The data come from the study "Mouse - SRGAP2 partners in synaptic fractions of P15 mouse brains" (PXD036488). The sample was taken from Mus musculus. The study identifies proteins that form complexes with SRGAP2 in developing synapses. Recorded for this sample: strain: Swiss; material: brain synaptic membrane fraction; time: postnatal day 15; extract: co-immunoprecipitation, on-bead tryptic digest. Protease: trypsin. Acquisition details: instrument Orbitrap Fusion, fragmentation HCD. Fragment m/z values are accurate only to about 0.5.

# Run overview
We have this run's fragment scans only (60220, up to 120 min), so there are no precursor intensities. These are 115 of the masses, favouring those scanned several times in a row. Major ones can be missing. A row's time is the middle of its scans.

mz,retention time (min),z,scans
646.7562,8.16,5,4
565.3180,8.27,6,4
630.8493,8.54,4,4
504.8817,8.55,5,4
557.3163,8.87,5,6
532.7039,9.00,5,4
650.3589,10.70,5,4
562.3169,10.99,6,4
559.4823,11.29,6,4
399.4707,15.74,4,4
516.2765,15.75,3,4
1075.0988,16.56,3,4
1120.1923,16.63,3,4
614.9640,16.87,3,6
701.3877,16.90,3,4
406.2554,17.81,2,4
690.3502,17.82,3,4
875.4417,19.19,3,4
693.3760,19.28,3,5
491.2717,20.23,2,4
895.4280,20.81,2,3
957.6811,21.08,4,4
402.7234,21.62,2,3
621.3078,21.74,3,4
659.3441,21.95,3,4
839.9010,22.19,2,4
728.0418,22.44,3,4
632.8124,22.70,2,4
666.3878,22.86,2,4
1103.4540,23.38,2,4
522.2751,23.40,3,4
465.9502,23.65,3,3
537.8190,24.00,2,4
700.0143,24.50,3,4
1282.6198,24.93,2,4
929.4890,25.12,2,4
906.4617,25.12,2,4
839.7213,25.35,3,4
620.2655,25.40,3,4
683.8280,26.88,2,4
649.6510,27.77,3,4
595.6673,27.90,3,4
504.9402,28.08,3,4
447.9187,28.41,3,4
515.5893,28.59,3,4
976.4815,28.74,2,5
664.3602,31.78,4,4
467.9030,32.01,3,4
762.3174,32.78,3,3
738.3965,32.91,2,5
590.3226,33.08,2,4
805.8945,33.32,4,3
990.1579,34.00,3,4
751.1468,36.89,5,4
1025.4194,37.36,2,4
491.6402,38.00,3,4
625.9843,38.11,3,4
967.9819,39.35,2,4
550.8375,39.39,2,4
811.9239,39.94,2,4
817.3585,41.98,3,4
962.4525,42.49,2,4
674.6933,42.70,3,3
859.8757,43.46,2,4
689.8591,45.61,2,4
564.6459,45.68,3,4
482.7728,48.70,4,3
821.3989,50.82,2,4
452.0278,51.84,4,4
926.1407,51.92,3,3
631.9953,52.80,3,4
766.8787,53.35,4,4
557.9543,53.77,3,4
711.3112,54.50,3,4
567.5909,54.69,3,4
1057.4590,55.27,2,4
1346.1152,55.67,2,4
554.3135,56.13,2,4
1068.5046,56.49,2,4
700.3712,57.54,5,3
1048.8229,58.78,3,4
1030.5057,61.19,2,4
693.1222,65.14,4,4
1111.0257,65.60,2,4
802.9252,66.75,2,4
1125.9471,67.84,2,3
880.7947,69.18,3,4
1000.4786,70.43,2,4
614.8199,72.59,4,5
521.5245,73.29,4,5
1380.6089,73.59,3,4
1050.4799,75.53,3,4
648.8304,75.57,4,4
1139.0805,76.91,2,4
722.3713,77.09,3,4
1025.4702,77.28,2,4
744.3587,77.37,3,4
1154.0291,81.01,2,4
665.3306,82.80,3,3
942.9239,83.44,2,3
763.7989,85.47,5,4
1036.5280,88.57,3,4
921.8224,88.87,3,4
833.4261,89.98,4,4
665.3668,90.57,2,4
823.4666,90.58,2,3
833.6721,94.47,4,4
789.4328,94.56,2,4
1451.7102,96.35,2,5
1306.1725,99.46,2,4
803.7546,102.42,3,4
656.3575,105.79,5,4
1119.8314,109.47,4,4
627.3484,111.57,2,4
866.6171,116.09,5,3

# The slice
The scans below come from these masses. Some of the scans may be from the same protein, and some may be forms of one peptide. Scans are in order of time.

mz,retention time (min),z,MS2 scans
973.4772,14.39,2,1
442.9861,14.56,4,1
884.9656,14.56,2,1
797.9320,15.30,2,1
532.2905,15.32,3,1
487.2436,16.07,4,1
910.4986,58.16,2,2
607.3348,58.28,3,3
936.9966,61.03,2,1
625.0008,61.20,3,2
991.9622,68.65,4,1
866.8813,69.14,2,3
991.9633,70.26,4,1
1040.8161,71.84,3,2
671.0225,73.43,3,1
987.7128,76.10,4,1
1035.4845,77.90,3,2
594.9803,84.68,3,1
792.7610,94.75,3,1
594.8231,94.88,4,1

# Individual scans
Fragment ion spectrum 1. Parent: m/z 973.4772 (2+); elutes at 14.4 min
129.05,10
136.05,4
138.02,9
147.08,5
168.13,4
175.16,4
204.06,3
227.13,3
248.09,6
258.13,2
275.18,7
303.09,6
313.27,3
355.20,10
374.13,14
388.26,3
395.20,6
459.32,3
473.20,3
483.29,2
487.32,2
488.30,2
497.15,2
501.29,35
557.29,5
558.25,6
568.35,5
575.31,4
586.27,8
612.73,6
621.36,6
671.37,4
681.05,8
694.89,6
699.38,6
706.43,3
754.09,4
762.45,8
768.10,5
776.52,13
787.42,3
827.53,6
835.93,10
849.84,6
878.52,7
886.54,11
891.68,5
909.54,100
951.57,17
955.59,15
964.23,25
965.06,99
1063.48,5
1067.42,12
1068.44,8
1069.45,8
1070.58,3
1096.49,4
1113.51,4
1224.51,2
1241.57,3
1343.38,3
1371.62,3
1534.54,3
Proposed sequence: RRANQQETEQFYFTK (secure)
Fragment ions: 147.08 = y(1), 248.09 = y(2), 395.20 = y(3), 558.25 = y(4), 1063.48 = y(8), 313.27 = b(2), 1113.51 = b(9), 1241.57 = b(10), 776.52 = b(12)^2+, 886.54 = y(14)-H2O^2+, 1096.49 = b(9)-NH3, 1224.51 = b(10)-NH3, 1371.62 = b(11)-NH3, 129.05 = a(1) or y(1)-H2O, 964.23 = parent-H2O^2+, 136.05 = Y immonium

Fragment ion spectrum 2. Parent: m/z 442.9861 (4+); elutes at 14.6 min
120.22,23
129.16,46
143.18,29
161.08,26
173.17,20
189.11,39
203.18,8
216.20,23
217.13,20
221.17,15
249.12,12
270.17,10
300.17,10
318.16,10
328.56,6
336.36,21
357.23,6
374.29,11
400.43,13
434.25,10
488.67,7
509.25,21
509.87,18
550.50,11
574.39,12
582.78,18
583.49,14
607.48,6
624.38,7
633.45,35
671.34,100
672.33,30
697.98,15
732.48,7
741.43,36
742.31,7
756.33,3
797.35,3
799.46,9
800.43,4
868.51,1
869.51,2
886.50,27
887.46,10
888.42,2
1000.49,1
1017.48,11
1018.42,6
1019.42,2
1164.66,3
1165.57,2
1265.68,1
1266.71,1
Proposed sequence: STVSETFMSKPSIAKR (secure)
Fragment ions: 374.29 = y(3), 574.39 = y(5), 671.34 = y(6), 336.36 = y(6)^2+, 799.46 = y(7), 400.43 = y(7)^2+, 886.50 = y(8), 1017.48 = y(9), 509.25 = y(9)^2+, 1164.66 = y(10), 582.78 = y(10)^2+, 1265.68 = y(11), 633.45 = y(11)^2+, 697.98 = y(12)^2+, 741.43 = y(13)^2+, 189.11 = b(2), 624.38 = y(11)-H2O^2+, 732.48 = y(13)-H2O^2+, 488.67 = y(13)-H2O^3+, 270.17 = b(3)-H2O, 161.08 = a(2), 120.22 = F immonium, 672.33 = y(6) iso1, 800.43 = y(7) iso1, 887.46 = y(8) iso1, 1018.42 = y(9) iso1, 1165.57 = y(10) iso1

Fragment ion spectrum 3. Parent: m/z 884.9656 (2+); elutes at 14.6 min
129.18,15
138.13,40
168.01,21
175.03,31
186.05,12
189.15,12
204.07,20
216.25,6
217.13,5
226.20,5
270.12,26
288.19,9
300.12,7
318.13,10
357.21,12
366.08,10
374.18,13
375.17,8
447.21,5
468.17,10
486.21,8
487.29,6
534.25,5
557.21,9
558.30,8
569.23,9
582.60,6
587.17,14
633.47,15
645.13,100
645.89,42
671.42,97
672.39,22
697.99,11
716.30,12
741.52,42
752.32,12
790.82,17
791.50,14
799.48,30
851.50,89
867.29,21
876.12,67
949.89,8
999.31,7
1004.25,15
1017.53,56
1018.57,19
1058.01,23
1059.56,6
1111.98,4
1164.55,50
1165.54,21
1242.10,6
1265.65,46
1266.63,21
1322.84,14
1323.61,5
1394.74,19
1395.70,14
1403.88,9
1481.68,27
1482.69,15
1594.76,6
Same neutral mass as scan 2, in a different charge state and at about the same time. The peaks in common include that scan's y(6), y(7), y(9), y(10), y(11), y(11)^2+, y(12)^2+ and y(13)^2+.
Proposed sequence: STVSETFMSKPSIAKR (secure)
Fragment ions: 175.03 = y(1), 374.18 = y(3), 487.29 = y(4), 671.42 = y(6), 799.48 = y(7), 1017.53 = y(9), 1164.55 = y(10), 1265.65 = y(11), 633.47 = y(11)^2+, 1394.74 = y(12), 697.99 = y(12)^2+, 1481.68 = y(13), 741.52 = y(13)^2+, 790.82 = y(14)^2+, 189.15 = b(2), 288.19 = b(3), 375.17 = b(4), 752.32 = b(7), 1594.76 = b(15), 557.21 = y(5)-NH3, 270.12 = b(3)-H2O, 486.21 = b(5)-H2O, 587.17 = b(6)-H2O, 357.21 = y(3)-NH3 or b(4)-H2O, 876.12 = parent-H2O^2+, 672.39 = y(6) iso1, 1018.57 = y(9) iso1, 1165.54 = y(10) iso1, 1266.63 = y(11) iso1, 1482.69 = y(13) iso1

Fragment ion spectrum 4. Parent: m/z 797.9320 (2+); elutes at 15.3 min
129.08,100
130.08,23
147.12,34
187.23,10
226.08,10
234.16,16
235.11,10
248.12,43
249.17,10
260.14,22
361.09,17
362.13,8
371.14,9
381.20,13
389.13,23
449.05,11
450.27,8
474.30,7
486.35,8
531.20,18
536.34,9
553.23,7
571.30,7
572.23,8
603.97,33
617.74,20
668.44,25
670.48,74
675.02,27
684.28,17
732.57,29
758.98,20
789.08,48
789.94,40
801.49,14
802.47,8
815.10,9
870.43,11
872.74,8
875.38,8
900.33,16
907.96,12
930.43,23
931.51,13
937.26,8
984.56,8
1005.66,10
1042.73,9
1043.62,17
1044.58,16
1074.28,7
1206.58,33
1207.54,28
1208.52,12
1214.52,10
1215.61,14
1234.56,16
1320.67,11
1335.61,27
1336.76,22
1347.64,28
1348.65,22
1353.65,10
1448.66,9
Proposed sequence: MKEYLEGRNLITK (secure)
Fragment ions: 147.12 = y(1), 248.12 = y(2), 474.30 = y(4), 801.49 = y(7), 930.43 = y(8), 1043.62 = y(9), 1206.58 = y(10), 603.97 = y(10)^2+, 1335.61 = y(11), 668.44 = y(11)^2+, 732.57 = y(12)^2+, 260.14 = b(2), 389.13 = b(3), 1234.56 = b(10), 1347.64 = b(11), 1448.66 = b(12), 129.08 = y(1)-H2O, 571.30 = y(5)-NH3, 371.14 = b(3)-H2O, 361.09 = y(3) or a(3), 789.08 = parent-H2O^2+, 802.47 = y(7) iso1, 931.51 = y(8) iso1, 1207.54 = y(10) iso1, 1336.76 = y(11) iso1, 1348.65 = b(11) iso1

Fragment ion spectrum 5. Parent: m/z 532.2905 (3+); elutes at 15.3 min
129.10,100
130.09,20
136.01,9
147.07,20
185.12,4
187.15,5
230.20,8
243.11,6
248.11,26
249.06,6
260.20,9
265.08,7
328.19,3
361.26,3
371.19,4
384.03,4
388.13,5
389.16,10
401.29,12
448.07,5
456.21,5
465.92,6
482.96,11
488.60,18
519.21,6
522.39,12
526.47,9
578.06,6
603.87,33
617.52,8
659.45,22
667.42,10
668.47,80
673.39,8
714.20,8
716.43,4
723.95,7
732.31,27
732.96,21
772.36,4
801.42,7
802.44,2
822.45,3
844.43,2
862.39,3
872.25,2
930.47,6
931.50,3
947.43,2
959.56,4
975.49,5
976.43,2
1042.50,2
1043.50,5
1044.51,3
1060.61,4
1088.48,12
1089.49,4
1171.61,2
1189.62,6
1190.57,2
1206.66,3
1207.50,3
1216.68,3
Same neutral mass as scan 4, at another charge and at about the same time. Shared peaks include scan 4's y(2), y(7), y(8), y(9), y(10), y(10)^2+, y(11)^2+ and y(12)^2+.
Proposed sequence: MKEYLEGRNLITK (secure)
Fragment ions: 147.07 = y(1), 248.11 = y(2), 361.26 = y(3), 801.42 = y(7), 401.29 = y(7)^2+, 930.47 = y(8), 465.92 = y(8)^2+, 1043.50 = y(9), 522.39 = y(9)^2+, 1206.66 = y(10), 603.87 = y(10)^2+, 668.47 = y(11)^2+, 732.31 = y(12)^2+, 488.60 = y(12)^3+, 260.20 = b(2), 389.16 = b(3), 129.10 = y(1)-H2O, 230.20 = y(2)-H2O, 1189.62 = y(10)-NH3, 659.45 = y(11)-H2O^2+, 371.19 = b(3)-H2O, 526.47 = parent-H2O^3+, 136.01 = Y immonium, 802.44 = y(7) iso1, 931.50 = y(8) iso1, 1044.51 = y(9) iso1, 1190.57 = y(10)-NH3 iso1, 1207.50 = y(10) iso1

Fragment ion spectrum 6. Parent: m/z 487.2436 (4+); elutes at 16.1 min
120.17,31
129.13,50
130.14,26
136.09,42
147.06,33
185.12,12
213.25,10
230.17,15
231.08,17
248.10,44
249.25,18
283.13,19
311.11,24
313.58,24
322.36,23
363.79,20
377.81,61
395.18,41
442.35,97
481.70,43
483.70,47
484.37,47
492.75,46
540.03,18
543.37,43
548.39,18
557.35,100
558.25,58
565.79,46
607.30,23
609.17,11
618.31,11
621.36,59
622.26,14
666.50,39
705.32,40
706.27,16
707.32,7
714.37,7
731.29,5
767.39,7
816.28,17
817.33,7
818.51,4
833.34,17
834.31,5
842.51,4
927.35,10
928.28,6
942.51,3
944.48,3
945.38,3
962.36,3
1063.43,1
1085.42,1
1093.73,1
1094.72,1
The same neutral mass as scan 1, at another charge, but 2 min later. Recurring here: scan 1's y(1), y(2), y(3), y(4) and y(8).
Proposed sequence: RRANQQETEQFYFTK (secure)
Fragment ions: 147.06 = y(1), 248.10 = y(2), 395.18 = y(3), 558.25 = y(4), 705.32 = y(5), 833.34 = y(6), 962.36 = y(7), 481.70 = y(7)^2+, 1063.43 = y(8), 313.58 = b(5)^2+, 377.81 = b(6)^2+, 442.35 = b(7)^2+, 492.75 = b(8)^2+, 557.35 = b(9)^2+, 621.36 = b(10)^2+, 230.17 = y(2)-H2O, 231.08 = y(2)-NH3, 816.28 = y(6)-NH3, 944.48 = y(7)-H2O, 945.38 = y(7)-NH3, 483.70 = b(8)-H2O^2+, 548.39 = b(9)-H2O^2+, 767.39 = b(12)-H2O^2+, 129.13 = a(1) or y(1)-H2O, 120.17 = F immonium, 136.09 = Y immonium, 706.27 = y(5) iso1, 834.31 = y(6) iso1

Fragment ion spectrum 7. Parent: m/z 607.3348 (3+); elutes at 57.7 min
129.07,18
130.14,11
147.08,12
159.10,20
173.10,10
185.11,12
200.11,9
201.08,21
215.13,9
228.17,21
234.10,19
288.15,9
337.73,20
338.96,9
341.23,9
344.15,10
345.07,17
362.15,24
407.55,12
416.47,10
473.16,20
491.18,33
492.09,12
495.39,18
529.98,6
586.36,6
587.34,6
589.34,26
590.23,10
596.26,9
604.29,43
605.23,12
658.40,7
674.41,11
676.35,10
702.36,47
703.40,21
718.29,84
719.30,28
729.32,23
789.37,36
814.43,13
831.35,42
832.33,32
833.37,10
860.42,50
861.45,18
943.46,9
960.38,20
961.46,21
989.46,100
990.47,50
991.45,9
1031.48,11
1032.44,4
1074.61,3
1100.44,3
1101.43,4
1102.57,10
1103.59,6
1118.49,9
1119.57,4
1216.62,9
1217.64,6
Proposed sequence: ALRTFLSAELNLEQSK (secure)
Fragment ions: 147.08 = y(1), 234.10 = y(2), 362.15 = y(3), 491.18 = y(4), 604.29 = y(5), 718.29 = y(6), 831.35 = y(7), 960.38 = y(8), 1031.48 = y(9), 1118.49 = y(10), 185.11 = b(2), 341.23 = b(3), 589.34 = b(5), 702.36 = b(6), 789.37 = b(7), 860.42 = b(8), 989.46 = b(9), 495.39 = b(9)^2+, 1102.57 = b(10), 1216.62 = b(11), 129.07 = y(1)-H2O, 344.15 = y(3)-H2O, 345.07 = y(3)-NH3, 473.16 = y(4)-H2O, 586.36 = y(5)-H2O, 1100.44 = y(10)-H2O, 1101.43 = y(10)-NH3, 674.41 = a(6), 492.09 = y(4) iso1, 590.23 = b(5) iso1, 605.23 = y(5) iso1, 703.40 = b(6) iso1, 719.30 = y(6) iso1, 861.45 = b(8) iso1, 990.47 = b(9) iso1, 1032.44 = y(9) iso1, 1103.59 = b(10) iso1, 1119.57 = y(10) iso1, 1217.64 = b(11) iso1

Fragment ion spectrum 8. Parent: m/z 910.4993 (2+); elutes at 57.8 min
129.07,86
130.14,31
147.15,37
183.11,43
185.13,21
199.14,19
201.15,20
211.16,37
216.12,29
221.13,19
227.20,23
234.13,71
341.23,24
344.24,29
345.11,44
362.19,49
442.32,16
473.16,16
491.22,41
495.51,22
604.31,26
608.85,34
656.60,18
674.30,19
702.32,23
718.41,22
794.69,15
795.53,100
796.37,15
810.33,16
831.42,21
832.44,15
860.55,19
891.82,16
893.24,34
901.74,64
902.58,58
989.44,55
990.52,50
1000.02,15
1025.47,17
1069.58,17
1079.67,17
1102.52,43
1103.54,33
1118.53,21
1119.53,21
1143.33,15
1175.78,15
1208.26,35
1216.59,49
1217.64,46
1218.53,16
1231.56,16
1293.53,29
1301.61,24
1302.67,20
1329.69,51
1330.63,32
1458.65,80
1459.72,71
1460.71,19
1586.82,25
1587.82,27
Same neutral mass as scan 7, in a different charge state and at about the same time. The peaks in common include that scan's y(1), y(2), y(3), y(4), y(5), y(6), y(7) and y(10).
Proposed sequence: ALRTFLSAELNLEQSK (secure)
Fragment ions: 147.15 = y(1), 234.13 = y(2), 362.19 = y(3), 491.22 = y(4), 604.31 = y(5), 718.41 = y(6), 831.42 = y(7), 1118.53 = y(10), 1231.56 = y(11), 185.13 = b(2), 341.23 = b(3), 442.32 = b(4), 702.32 = b(6), 860.55 = b(8), 989.44 = b(9), 495.51 = b(9)^2+, 1102.52 = b(10), 1216.59 = b(11), 608.85 = b(11)^2+, 1329.69 = b(12), 1458.65 = b(13), 1586.82 = b(14), 129.07 = y(1)-H2O, 216.12 = y(2)-H2O, 345.11 = y(3)-NH3, 473.16 = y(4)-H2O, 674.30 = a(6), 901.74 = parent-H2O^2+, 1103.54 = b(10) iso1, 1217.64 = b(11) iso1, 1330.63 = b(12) iso1, 1459.72 = b(13) iso1, 1587.82 = b(14) iso1

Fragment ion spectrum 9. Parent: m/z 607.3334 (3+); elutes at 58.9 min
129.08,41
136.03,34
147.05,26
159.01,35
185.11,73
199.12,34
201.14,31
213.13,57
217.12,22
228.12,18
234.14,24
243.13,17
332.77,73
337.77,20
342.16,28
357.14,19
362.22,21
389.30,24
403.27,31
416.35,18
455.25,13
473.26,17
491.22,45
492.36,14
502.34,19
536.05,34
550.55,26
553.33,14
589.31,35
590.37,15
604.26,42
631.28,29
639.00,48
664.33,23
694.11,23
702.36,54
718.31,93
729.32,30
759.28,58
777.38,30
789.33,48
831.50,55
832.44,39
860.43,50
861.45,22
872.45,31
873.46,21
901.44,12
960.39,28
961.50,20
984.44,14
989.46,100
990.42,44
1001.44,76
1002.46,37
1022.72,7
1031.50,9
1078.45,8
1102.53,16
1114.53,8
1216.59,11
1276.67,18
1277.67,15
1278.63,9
Same precursor as scan 7. Shared peaks include scan 7's y(2), y(3), y(4), y(5), y(6), y(7), y(8) and y(9).
Proposed sequence: ALRTFLSAELNLEQSK (secure)
Fragment ions: 147.05 = y(1), 234.14 = y(2), 362.22 = y(3), 491.22 = y(4), 604.26 = y(5), 718.31 = y(6), 831.50 = y(7), 416.35 = y(7)^2+, 960.39 = y(8), 1031.50 = y(9), 185.11 = b(2), 589.31 = b(5), 702.36 = b(6), 789.33 = b(7), 860.43 = b(8), 989.46 = b(9), 1102.53 = b(10), 1216.59 = b(11), 129.08 = y(1)-H2O, 217.12 = y(2)-NH3, 473.26 = y(4)-H2O, 492.36 = y(4) iso1, 590.37 = b(5) iso1, 861.45 = b(8) iso1, 961.50 = y(8) iso1, 990.42 = b(9) iso1

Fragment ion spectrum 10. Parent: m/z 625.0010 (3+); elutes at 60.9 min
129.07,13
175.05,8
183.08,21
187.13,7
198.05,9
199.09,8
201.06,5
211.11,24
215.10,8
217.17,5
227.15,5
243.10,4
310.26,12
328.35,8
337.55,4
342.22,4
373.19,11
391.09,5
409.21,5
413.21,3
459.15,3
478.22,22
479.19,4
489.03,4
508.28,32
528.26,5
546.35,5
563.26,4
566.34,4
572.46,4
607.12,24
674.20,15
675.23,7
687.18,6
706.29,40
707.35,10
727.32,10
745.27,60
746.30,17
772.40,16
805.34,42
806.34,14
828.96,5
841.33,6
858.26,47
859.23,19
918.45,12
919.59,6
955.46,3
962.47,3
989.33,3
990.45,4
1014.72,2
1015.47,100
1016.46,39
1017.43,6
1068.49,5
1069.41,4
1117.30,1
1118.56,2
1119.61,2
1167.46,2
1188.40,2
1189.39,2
Proposed sequence: KQDSSQAIPLVVESCIR (secure)
Fragment ions: 175.05 = y(1), 391.09 = y(3), 607.12 = y(5), 706.29 = y(6), 805.34 = y(7), 918.45 = y(8), 1015.47 = y(9), 508.28 = y(9)^2+, 129.07 = b(2)^2+, 459.15 = b(4), 674.20 = b(6), 337.55 = b(6)^2+, 745.27 = b(7), 858.26 = b(8), 955.46 = b(9), 1068.49 = b(10), 1167.46 = b(11), 528.26 = b(5)-H2O, 727.32 = b(7)-H2O, 373.19 = b(7)^2+ or y(3)-H2O, 478.22 = y(4) or b(9)^2+, 675.23 = b(6) iso1, 707.35 = y(6) iso1, 746.30 = b(7) iso1, 806.34 = y(7) iso1, 859.23 = b(8) iso1, 919.59 = y(8) iso1, 1016.46 = y(9) iso1, 1069.41 = b(10) iso1

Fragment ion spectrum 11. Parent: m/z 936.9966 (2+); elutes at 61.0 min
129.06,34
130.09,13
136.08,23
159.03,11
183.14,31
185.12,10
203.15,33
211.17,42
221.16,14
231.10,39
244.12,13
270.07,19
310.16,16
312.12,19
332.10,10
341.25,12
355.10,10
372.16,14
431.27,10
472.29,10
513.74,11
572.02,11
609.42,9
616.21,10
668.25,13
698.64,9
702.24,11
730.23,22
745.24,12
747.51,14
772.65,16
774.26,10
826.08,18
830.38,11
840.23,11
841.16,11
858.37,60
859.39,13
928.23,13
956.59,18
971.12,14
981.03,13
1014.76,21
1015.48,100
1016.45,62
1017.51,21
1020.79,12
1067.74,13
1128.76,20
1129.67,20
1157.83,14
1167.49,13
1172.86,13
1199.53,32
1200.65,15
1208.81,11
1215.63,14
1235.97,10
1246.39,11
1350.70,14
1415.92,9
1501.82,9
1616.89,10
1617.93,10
Same neutral mass as scan 10, at another charge and at about the same time. Shared peaks include that scan's b(7), b(8), b(11) and y(9).
Proposed sequence: KQDSSQAIPLVVESCIR (probable)
Fragment ions: 1015.48 = y(9), 1128.76 = y(10), 1199.53 = y(11), 1501.82 = y(14), 1616.89 = y(15), 372.16 = b(3), 745.24 = b(7), 858.37 = b(8), 1167.49 = b(11), 270.07 = y(2)-H2O, 355.10 = b(3)-NH3, 840.23 = b(8)-H2O, 431.27 = a(4), 830.38 = a(8), 928.23 = parent-H2O^2+, 859.39 = b(8) iso1, 1016.45 = y(9) iso1, 1200.65 = y(11) iso1, 1617.93 = y(15) iso1

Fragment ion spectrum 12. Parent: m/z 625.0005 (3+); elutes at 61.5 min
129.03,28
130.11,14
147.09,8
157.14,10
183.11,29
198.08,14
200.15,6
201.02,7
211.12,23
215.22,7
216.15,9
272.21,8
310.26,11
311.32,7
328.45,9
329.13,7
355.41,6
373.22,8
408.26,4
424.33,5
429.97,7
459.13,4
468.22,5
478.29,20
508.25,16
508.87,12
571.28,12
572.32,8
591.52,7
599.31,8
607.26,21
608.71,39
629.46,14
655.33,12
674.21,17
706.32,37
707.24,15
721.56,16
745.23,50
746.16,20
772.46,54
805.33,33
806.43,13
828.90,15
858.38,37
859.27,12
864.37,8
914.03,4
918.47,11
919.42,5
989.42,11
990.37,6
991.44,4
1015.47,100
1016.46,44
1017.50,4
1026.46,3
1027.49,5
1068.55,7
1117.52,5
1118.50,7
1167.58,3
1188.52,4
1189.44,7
The same neutral mass as scan 11, in a different charge state and at about the same time. Recurring here: scan 11's b(7), b(8), b(11) and y(9).
Proposed sequence: KQDSSQAIPLVVESCIR (secure)
Fragment ions: 607.26 = y(5), 706.32 = y(6), 805.33 = y(7), 918.47 = y(8), 1015.47 = y(9), 508.25 = y(9)^2+, 129.03 = b(2)^2+, 459.13 = b(4), 674.21 = b(6), 745.23 = b(7), 858.38 = b(8), 1068.55 = b(10), 1167.58 = b(11), 157.14 = y(1)-H2O, 655.33 = y(12)-H2O^2+, 478.29 = b(9)^2+ or y(4), 707.24 = y(6) iso1, 746.16 = b(7) iso1, 806.43 = y(7) iso1, 859.27 = b(8) iso1, 919.42 = y(8) iso1, 1016.46 = y(9) iso1

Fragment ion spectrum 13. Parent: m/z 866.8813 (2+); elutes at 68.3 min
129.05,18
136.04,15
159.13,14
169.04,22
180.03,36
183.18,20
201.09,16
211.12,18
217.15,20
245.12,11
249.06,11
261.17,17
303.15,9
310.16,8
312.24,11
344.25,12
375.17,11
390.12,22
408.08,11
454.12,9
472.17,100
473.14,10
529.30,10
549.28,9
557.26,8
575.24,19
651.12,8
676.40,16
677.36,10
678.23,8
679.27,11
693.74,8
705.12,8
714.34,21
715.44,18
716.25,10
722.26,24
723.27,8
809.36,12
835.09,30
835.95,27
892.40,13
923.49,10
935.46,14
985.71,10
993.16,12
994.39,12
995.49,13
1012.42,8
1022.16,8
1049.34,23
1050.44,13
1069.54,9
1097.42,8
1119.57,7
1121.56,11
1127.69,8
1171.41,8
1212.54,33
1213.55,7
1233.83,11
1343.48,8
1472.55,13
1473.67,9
Proposed sequence: LM[Oxidation]EMYNNVFCPPMK (secure)
Fragment ions: 375.17 = y(3), 472.17 = y(4), 575.24 = y(5), 722.26 = y(6), 935.46 = y(8), 1049.34 = y(9), 1212.54 = y(10), 1343.48 = y(11), 1472.55 = y(12), 261.17 = b(2), 390.12 = b(3), 129.05 = y(1)-H2O, 454.12 = y(4)-H2O, 557.26 = y(5)-H2O, 136.04 = Y immonium, 473.14 = y(4) iso1, 723.27 = y(6) iso1, 1050.44 = y(9) iso1, 1213.55 = y(10) iso1, 1473.67 = y(12) iso1

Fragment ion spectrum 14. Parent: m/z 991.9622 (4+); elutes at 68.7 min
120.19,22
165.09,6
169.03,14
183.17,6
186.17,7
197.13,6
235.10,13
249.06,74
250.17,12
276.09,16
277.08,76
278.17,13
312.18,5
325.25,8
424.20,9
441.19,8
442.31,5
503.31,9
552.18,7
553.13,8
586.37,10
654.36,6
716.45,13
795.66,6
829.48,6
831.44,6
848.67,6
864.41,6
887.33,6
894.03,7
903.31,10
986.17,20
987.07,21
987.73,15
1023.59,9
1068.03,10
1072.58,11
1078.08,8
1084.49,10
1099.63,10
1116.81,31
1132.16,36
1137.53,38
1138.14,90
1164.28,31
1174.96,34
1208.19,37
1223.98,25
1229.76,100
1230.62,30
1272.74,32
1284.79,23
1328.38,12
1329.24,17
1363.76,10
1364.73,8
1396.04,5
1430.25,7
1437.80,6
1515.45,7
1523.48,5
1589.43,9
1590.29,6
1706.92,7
Proposed sequence: FEFQPHM[Oxidation]GDMASQLCAQQPVQSELVQRCQQLQSR selected as M+1 (uncertain); alternatively FEFQ[Deamidated]PHMGDM[Oxidation]ASQLCAQQPVQSELVQRCQQLQSR (outside chance); alternatively FEFQ[Deamidated]PHM[Oxidation]GDMASQLCAQQPVQSELVQRCQQLQSR (outside chance)
Fragment ions for the leading candidate: 503.31 = y(4), 1078.08 = y(18)^2+, 1329.24 = y(23)^2+, 1430.25 = y(25)^2+, 1706.92 = y(30)^2+, 1138.14 = y(30)^3+, 277.08 = b(2), 424.20 = b(3), 552.18 = b(4), 325.25 = b(5)^2+, 553.13 = b(9)^2+, 654.36 = b(11)^2+, 249.06 = a(2), 120.19 = F immonium

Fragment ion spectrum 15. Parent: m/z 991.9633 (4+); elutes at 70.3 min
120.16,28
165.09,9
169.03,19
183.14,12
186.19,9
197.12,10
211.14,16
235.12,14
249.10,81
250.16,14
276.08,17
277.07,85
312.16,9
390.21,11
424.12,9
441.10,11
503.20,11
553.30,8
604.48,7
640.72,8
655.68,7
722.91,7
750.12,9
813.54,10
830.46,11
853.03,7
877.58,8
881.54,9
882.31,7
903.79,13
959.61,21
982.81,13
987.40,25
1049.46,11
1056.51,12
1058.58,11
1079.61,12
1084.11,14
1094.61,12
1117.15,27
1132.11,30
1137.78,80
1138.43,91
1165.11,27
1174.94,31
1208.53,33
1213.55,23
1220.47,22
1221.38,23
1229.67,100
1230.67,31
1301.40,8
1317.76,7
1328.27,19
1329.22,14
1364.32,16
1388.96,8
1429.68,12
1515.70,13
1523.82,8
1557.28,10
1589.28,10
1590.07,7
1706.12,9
Proposed sequence: FEFQPHM[Oxidation]GDMASQLCAQQPVQSELVQRCQQLQSR selected as M+1 (uncertain); alternatively FEFQPHMGDM[Oxidation]ASQLCAQQPVQSELVQRCQQLQSR selected as M+1 (outside chance); alternatively FEFQ[Deamidated]PHMGDM[Oxidation]ASQLCAQQPVQSELVQRCQQLQSR (outside chance)
Fragment ions for the leading candidate: 390.21 = y(3), 503.20 = y(4), 1165.11 = y(20)^2+, 1138.43 = y(30)^3+, 277.07 = b(2), 424.12 = b(3), 553.30 = b(9)^2+, 249.10 = a(2), 1208.53 = a(10), 987.40 = parent-H2O^4+, 120.16 = F immonium

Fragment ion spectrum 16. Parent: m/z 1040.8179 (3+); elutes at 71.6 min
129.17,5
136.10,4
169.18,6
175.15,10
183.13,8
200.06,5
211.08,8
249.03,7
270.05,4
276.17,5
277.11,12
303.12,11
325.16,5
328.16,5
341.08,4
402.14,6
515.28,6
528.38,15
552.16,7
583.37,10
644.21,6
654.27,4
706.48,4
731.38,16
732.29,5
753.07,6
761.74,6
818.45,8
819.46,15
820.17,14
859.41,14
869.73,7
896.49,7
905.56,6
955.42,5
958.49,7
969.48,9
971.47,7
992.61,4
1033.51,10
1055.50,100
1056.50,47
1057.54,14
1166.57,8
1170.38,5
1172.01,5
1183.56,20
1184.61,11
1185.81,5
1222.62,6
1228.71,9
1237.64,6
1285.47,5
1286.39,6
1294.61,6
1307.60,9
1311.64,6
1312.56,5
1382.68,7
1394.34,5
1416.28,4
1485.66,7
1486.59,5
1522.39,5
Proposed sequence: FEFQPHMGDM[Oxidation]ASQLCAQQPVQSELVQR (uncertain); alternatively FEFQPHM[Oxidation]GDMASQLCAQQPVQSELVQR (uncertain)
These differ only in where the modification sits.
Fragment ions for the leading candidate: 175.15 = y(1), 303.12 = y(2), 402.14 = y(3), 515.28 = y(4), 644.21 = y(5), 731.38 = y(6), 859.41 = y(7), 958.49 = y(8), 1055.50 = y(9), 528.38 = y(9)^2+, 1183.56 = y(10), 1311.64 = y(11), 1382.68 = y(12), 1485.66 = y(13), 277.11 = b(2), 552.16 = b(4), 1307.60 = b(11), 654.27 = b(11)^2+, 761.74 = b(13)^2+, 818.45 = b(14)^2+, 869.73 = b(15)^2+, 905.56 = b(16)^2+, 969.48 = b(17)^2+, 1033.51 = b(18)^2+, 1166.57 = y(10)-NH3, 249.03 = a(2), 732.29 = y(6) iso1, 1056.50 = y(9) iso1, 1184.61 = y(10) iso1, 1312.56 = y(11) iso1, 1486.59 = y(13) iso1

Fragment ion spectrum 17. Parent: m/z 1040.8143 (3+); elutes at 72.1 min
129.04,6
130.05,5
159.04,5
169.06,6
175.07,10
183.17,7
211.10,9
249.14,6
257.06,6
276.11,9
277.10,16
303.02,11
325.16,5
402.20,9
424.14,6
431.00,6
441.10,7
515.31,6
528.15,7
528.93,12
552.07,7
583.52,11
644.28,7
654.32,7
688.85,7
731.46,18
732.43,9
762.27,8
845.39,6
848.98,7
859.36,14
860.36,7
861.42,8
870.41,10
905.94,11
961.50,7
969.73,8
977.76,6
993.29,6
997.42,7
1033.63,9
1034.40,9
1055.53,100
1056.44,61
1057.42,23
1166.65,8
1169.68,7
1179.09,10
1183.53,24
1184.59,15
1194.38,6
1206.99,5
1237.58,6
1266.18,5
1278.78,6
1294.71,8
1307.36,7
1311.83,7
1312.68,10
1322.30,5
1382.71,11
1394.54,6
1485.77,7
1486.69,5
Proposed sequence: FEFQPHMGDM[Oxidation]ASQLCAQQPVQSELVQR (uncertain); alternatively FEFQPHM[Oxidation]GDMASQLCAQQPVQSELVQR (uncertain)
These differ only in where the modification sits.
Fragment ions for the leading candidate: 175.07 = y(1), 303.02 = y(2), 402.20 = y(3), 515.31 = y(4), 644.28 = y(5), 731.46 = y(6), 859.36 = y(7), 1055.53 = y(9), 1183.53 = y(10), 1382.71 = y(12), 1485.77 = y(13), 277.10 = b(2), 424.14 = b(3), 552.07 = b(4), 1307.36 = b(11), 654.32 = b(11)^2+, 1394.54 = b(12), 762.27 = b(13)^2+, 1033.63 = b(18)^2+, 1166.65 = y(10)-NH3, 249.14 = a(2), 1294.71 = b(23)-H2O^2+ or y(11)-NH3, 732.43 = y(6) iso1, 860.36 = y(7) iso1, 1056.44 = y(9) iso1, 1184.59 = y(10) iso1, 1486.69 = y(13) iso1

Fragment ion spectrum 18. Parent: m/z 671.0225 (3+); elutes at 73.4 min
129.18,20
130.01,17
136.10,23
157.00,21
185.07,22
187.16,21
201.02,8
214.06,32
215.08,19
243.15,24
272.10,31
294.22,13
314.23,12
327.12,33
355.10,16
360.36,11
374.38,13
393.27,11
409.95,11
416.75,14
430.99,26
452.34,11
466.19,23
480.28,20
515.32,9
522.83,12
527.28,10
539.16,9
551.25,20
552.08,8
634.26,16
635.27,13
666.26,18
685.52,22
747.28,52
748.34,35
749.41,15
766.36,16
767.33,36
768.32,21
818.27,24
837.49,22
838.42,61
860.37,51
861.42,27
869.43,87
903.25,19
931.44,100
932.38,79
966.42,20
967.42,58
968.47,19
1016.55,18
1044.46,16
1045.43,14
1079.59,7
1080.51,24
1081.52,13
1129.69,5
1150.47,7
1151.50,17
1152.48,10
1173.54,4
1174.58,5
Proposed sequence: ARNEYLLALEATN[Deamidated]ASVFK (secure)
Fragment ions: 294.22 = y(2), 393.27 = y(3), 480.28 = y(4), 551.25 = y(5), 666.26 = y(6), 767.33 = y(7), 838.42 = y(8), 967.42 = y(9), 1080.51 = y(10), 1151.50 = y(11), 634.26 = b(5), 747.28 = b(6), 374.38 = b(6)^2+, 860.37 = b(7), 931.44 = b(8), 466.19 = b(8)^2+, 1044.46 = b(9), 522.83 = b(9)^2+, 1173.54 = b(10), 766.36 = b(14)^2+, 314.23 = a(3), 136.10 = Y immonium, 552.08 = y(5) iso1, 768.32 = y(7) iso1, 861.42 = b(7) iso1, 968.47 = y(9) iso1, 1081.52 = y(10) iso1, 1152.48 = y(11) iso1

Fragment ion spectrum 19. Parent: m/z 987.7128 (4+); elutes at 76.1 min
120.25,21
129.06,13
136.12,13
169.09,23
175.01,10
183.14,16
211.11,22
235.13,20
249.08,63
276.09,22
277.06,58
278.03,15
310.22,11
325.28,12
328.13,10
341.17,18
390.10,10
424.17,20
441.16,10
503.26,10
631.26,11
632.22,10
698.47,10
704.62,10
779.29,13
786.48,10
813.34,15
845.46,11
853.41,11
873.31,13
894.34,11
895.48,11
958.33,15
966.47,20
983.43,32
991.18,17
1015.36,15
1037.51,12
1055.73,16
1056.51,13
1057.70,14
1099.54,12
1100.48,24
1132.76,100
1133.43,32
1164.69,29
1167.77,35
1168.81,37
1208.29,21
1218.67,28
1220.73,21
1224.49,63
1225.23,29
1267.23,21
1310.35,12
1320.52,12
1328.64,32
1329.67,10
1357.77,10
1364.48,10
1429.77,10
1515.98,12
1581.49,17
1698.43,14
Proposed sequence: FEFQPHMGDMASQLCAQQPVQSELVQRCQQLQSR (probable)
Fragment ions: 175.01 = y(1), 390.10 = y(3), 503.26 = y(4), 631.26 = y(5), 1364.48 = y(24)^2+, 1224.49 = y(32)^3+, 277.06 = b(2), 424.17 = b(3), 325.28 = b(5)^2+, 786.48 = b(6), 845.46 = y(7)-NH3, 249.08 = a(2), 983.43 = parent-H2O^4+

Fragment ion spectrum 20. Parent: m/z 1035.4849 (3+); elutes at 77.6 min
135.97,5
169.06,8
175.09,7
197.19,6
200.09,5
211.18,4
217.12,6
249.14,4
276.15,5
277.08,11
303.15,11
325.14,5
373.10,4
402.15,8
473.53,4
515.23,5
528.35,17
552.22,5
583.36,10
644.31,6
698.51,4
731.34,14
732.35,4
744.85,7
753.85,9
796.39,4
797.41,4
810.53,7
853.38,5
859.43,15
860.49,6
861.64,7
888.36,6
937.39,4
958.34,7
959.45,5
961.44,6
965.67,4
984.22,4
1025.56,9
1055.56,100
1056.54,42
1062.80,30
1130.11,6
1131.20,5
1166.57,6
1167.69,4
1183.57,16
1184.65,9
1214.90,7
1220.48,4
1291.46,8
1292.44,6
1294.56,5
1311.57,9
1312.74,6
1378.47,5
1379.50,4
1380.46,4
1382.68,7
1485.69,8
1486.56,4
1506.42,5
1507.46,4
Proposed sequence: FEFQPHMGDMASQLCAQQPVQSELVQR (secure)
Fragment ions: 175.09 = y(1), 303.15 = y(2), 402.15 = y(3), 515.23 = y(4), 644.31 = y(5), 731.34 = y(6), 859.43 = y(7), 958.34 = y(8), 1055.56 = y(9), 528.35 = y(9)^2+, 1183.57 = y(10), 1311.57 = y(11), 1382.68 = y(12), 1485.69 = y(13), 277.08 = b(2), 552.22 = b(4), 1220.48 = b(10), 1291.46 = b(11), 1378.47 = b(12), 1506.42 = b(13), 753.85 = b(13)^2+, 810.53 = b(14)^2+, 961.44 = b(17)^2+, 1025.56 = b(18)^2+, 1166.57 = y(10)-NH3, 583.36 = y(10)-H2O^2+, 744.85 = b(13)-H2O^2+, 249.14 = a(2), 732.35 = y(6) iso1, 860.49 = y(7) iso1, 959.45 = y(8) iso1, 1056.54 = y(9) iso1, 1167.69 = y(10)-NH3 iso1, 1184.65 = y(10) iso1, 1292.44 = b(11) iso1, 1312.74 = y(11) iso1, 1379.50 = b(12) iso1, 1486.56 = y(13) iso1, 1507.46 = b(13) iso1

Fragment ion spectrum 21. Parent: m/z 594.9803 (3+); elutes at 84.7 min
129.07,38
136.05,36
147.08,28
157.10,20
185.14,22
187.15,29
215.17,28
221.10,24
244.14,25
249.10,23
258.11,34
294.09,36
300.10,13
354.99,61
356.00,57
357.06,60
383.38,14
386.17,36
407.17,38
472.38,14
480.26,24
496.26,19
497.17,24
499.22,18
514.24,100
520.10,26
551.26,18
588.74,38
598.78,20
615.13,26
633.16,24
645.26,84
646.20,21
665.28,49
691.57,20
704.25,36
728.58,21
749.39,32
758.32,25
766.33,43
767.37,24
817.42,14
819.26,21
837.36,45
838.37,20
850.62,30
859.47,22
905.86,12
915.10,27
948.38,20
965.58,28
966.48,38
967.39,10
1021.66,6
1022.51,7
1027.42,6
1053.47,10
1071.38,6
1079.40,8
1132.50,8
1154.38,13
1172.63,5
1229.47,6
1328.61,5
Compared with scan 18, the neutral mass is about 228.13 Da lighter. The peaks in common include that scan's y(2), y(4) and y(5).
Proposed sequence: NEYLLALEATNASVFK (secure)
Fragment ions: 147.08 = y(1), 294.09 = y(2), 480.26 = y(4), 551.26 = y(5), 665.28 = y(6), 766.33 = y(7), 837.36 = y(8), 966.48 = y(9), 1079.40 = y(10), 244.14 = b(2), 407.17 = b(3), 520.10 = b(4), 633.16 = b(5), 704.25 = b(6), 817.42 = b(7), 129.07 = y(1)-H2O, 948.38 = y(9)-H2O, 1132.50 = y(11)-H2O, 136.05 = Y immonium, 767.37 = y(7) iso1, 838.37 = y(8) iso1, 967.39 = y(9) iso1

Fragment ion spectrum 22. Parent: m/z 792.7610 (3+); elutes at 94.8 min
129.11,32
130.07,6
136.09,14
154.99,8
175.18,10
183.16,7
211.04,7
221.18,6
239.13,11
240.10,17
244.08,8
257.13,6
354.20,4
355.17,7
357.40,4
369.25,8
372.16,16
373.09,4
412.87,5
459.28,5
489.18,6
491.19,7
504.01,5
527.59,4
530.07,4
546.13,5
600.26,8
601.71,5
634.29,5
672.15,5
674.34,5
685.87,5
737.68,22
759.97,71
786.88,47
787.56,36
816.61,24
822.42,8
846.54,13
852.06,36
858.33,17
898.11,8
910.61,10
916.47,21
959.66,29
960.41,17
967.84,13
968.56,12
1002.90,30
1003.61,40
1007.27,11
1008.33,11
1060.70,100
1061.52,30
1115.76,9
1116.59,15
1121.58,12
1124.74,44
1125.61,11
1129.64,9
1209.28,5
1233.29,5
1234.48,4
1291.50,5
Against scan 10, this peptide measures about 503.28 Da heavier. Recurring here: that scan's b(2)^2+, b(4), b(6), b(8) and y(1). Moved by the same mass, divided by the ion's charge: scan 10's y(9)^2+ to 759.97 (y(13)^2+ here).
Proposed sequence: KQDSSQAIPLVVESCIRFISR (secure)
Fragment ions: 175.18 = y(1), 491.19 = y(8)^2+, 759.97 = y(13)^2+, 816.61 = y(14)^2+, 852.06 = y(15)^2+, 916.47 = y(16)^2+, 959.66 = y(17)^2+, 1002.90 = y(18)^2+, 1060.70 = y(19)^2+, 1124.74 = y(20)^2+, 257.13 = b(2), 129.11 = b(2)^2+, 372.16 = b(3), 459.28 = b(4), 546.13 = b(5), 674.34 = b(6), 858.33 = b(8), 244.08 = y(2)-H2O, 1115.76 = y(20)-H2O^2+, 239.13 = b(2)-H2O, 240.10 = b(2)-NH3, 354.20 = b(3)-H2O, 355.17 = b(3)-NH3, 786.88 = parent-H2O^3+, 373.09 = b(3) iso1

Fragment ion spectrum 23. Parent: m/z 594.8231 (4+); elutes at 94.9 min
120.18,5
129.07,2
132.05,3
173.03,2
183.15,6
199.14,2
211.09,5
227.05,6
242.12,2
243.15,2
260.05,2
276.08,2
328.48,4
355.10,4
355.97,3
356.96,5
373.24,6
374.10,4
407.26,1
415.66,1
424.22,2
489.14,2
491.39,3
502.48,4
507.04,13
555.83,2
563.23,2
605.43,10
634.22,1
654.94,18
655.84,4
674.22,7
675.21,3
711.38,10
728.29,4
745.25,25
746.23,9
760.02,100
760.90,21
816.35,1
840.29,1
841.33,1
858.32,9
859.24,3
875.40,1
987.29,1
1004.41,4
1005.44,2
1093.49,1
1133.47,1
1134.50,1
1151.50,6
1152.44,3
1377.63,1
Same neutral mass as scan 22, at another charge and at about the same time. The peaks in common include that scan's b(6), b(8), y(8)^2+ and y(13)^2+.
Proposed sequence: KQDSSQAIPLVVESCIRFISR (secure)
Fragment ions: 491.39 = y(8)^2+, 555.83 = y(9)^2+, 605.43 = y(10)^2+, 654.94 = y(11)^2+, 711.38 = y(12)^2+, 760.02 = y(13)^2+, 507.04 = y(13)^3+, 674.22 = b(6), 745.25 = b(7), 373.24 = b(7)^2+, 858.32 = b(8), 355.10 = b(3)-NH3, 728.29 = b(7)-NH3, 675.21 = b(6) iso1, 746.23 = b(7) iso1, 859.24 = b(8) iso1

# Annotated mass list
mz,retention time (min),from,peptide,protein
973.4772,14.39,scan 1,RRANQQETEQFYFTK,Srgap2
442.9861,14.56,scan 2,STVSETFMSKPSIAKR,Srgap2
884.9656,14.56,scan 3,STVSETFMSKPSIAKR,Srgap2
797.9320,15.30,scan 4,MKEYLEGRNLITK,Srgap2
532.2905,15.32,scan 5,MKEYLEGRNLITK,Srgap2
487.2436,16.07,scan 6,RRANQQETEQFYFTK,Srgap2
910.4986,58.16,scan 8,ALRTFLSAELNLEQSK,Srgap2
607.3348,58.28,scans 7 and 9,ALRTFLSAELNLEQSK,Srgap2
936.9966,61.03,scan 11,KQDSSQAIPLVVESCIR,Srgap2
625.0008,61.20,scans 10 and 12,KQDSSQAIPLVVESCIR,Srgap2
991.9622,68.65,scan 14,FEFQPHM[Oxidation]GDMASQLCAQQPVQSELVQRCQQLQSR selected as M+1 (uncertain),"Srgap2, if the peptide is right"
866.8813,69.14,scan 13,LM[Oxidation]EMYNNVFCPPMK,Srgap2
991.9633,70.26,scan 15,FEFQPHM[Oxidation]GDMASQLCAQQPVQSELVQRCQQLQSR selected as M+1 (modification uncertain),Srgap2
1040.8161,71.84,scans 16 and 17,FEFQPHMGDM[Oxidation]ASQLCAQQPVQSELVQR (site uncertain),Srgap2
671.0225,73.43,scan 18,ARNEYLLALEATN[Deamidated]ASVFK,Srgap2
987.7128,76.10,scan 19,FEFQPHMGDMASQLCAQQPVQSELVQRCQQLQSR,Srgap2
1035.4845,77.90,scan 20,FEFQPHMGDMASQLCAQQPVQSELVQR,Srgap2
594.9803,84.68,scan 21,NEYLLALEATNASVFK,Srgap2
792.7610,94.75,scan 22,KQDSSQAIPLVVESCIRFISR,Srgap2
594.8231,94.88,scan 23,KQDSSQAIPLVVESCIRFISR,Srgap2

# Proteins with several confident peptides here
- Scans 1, 2, 3, 4, 5, 6, 7, 8, 9, 10, 11, 12, 13, 15, 16, 17, 18, 19, 20, 21, 22 and 23: 11 peptides of SLIT-ROBO Rho GTPase-activating protein 2 (Srgap2, Q91Z67). These scans cover residues 249-266, 291-306, 329-376, 424-466 and 497-517 of its 1071 residues. Scan 14 may belong here too.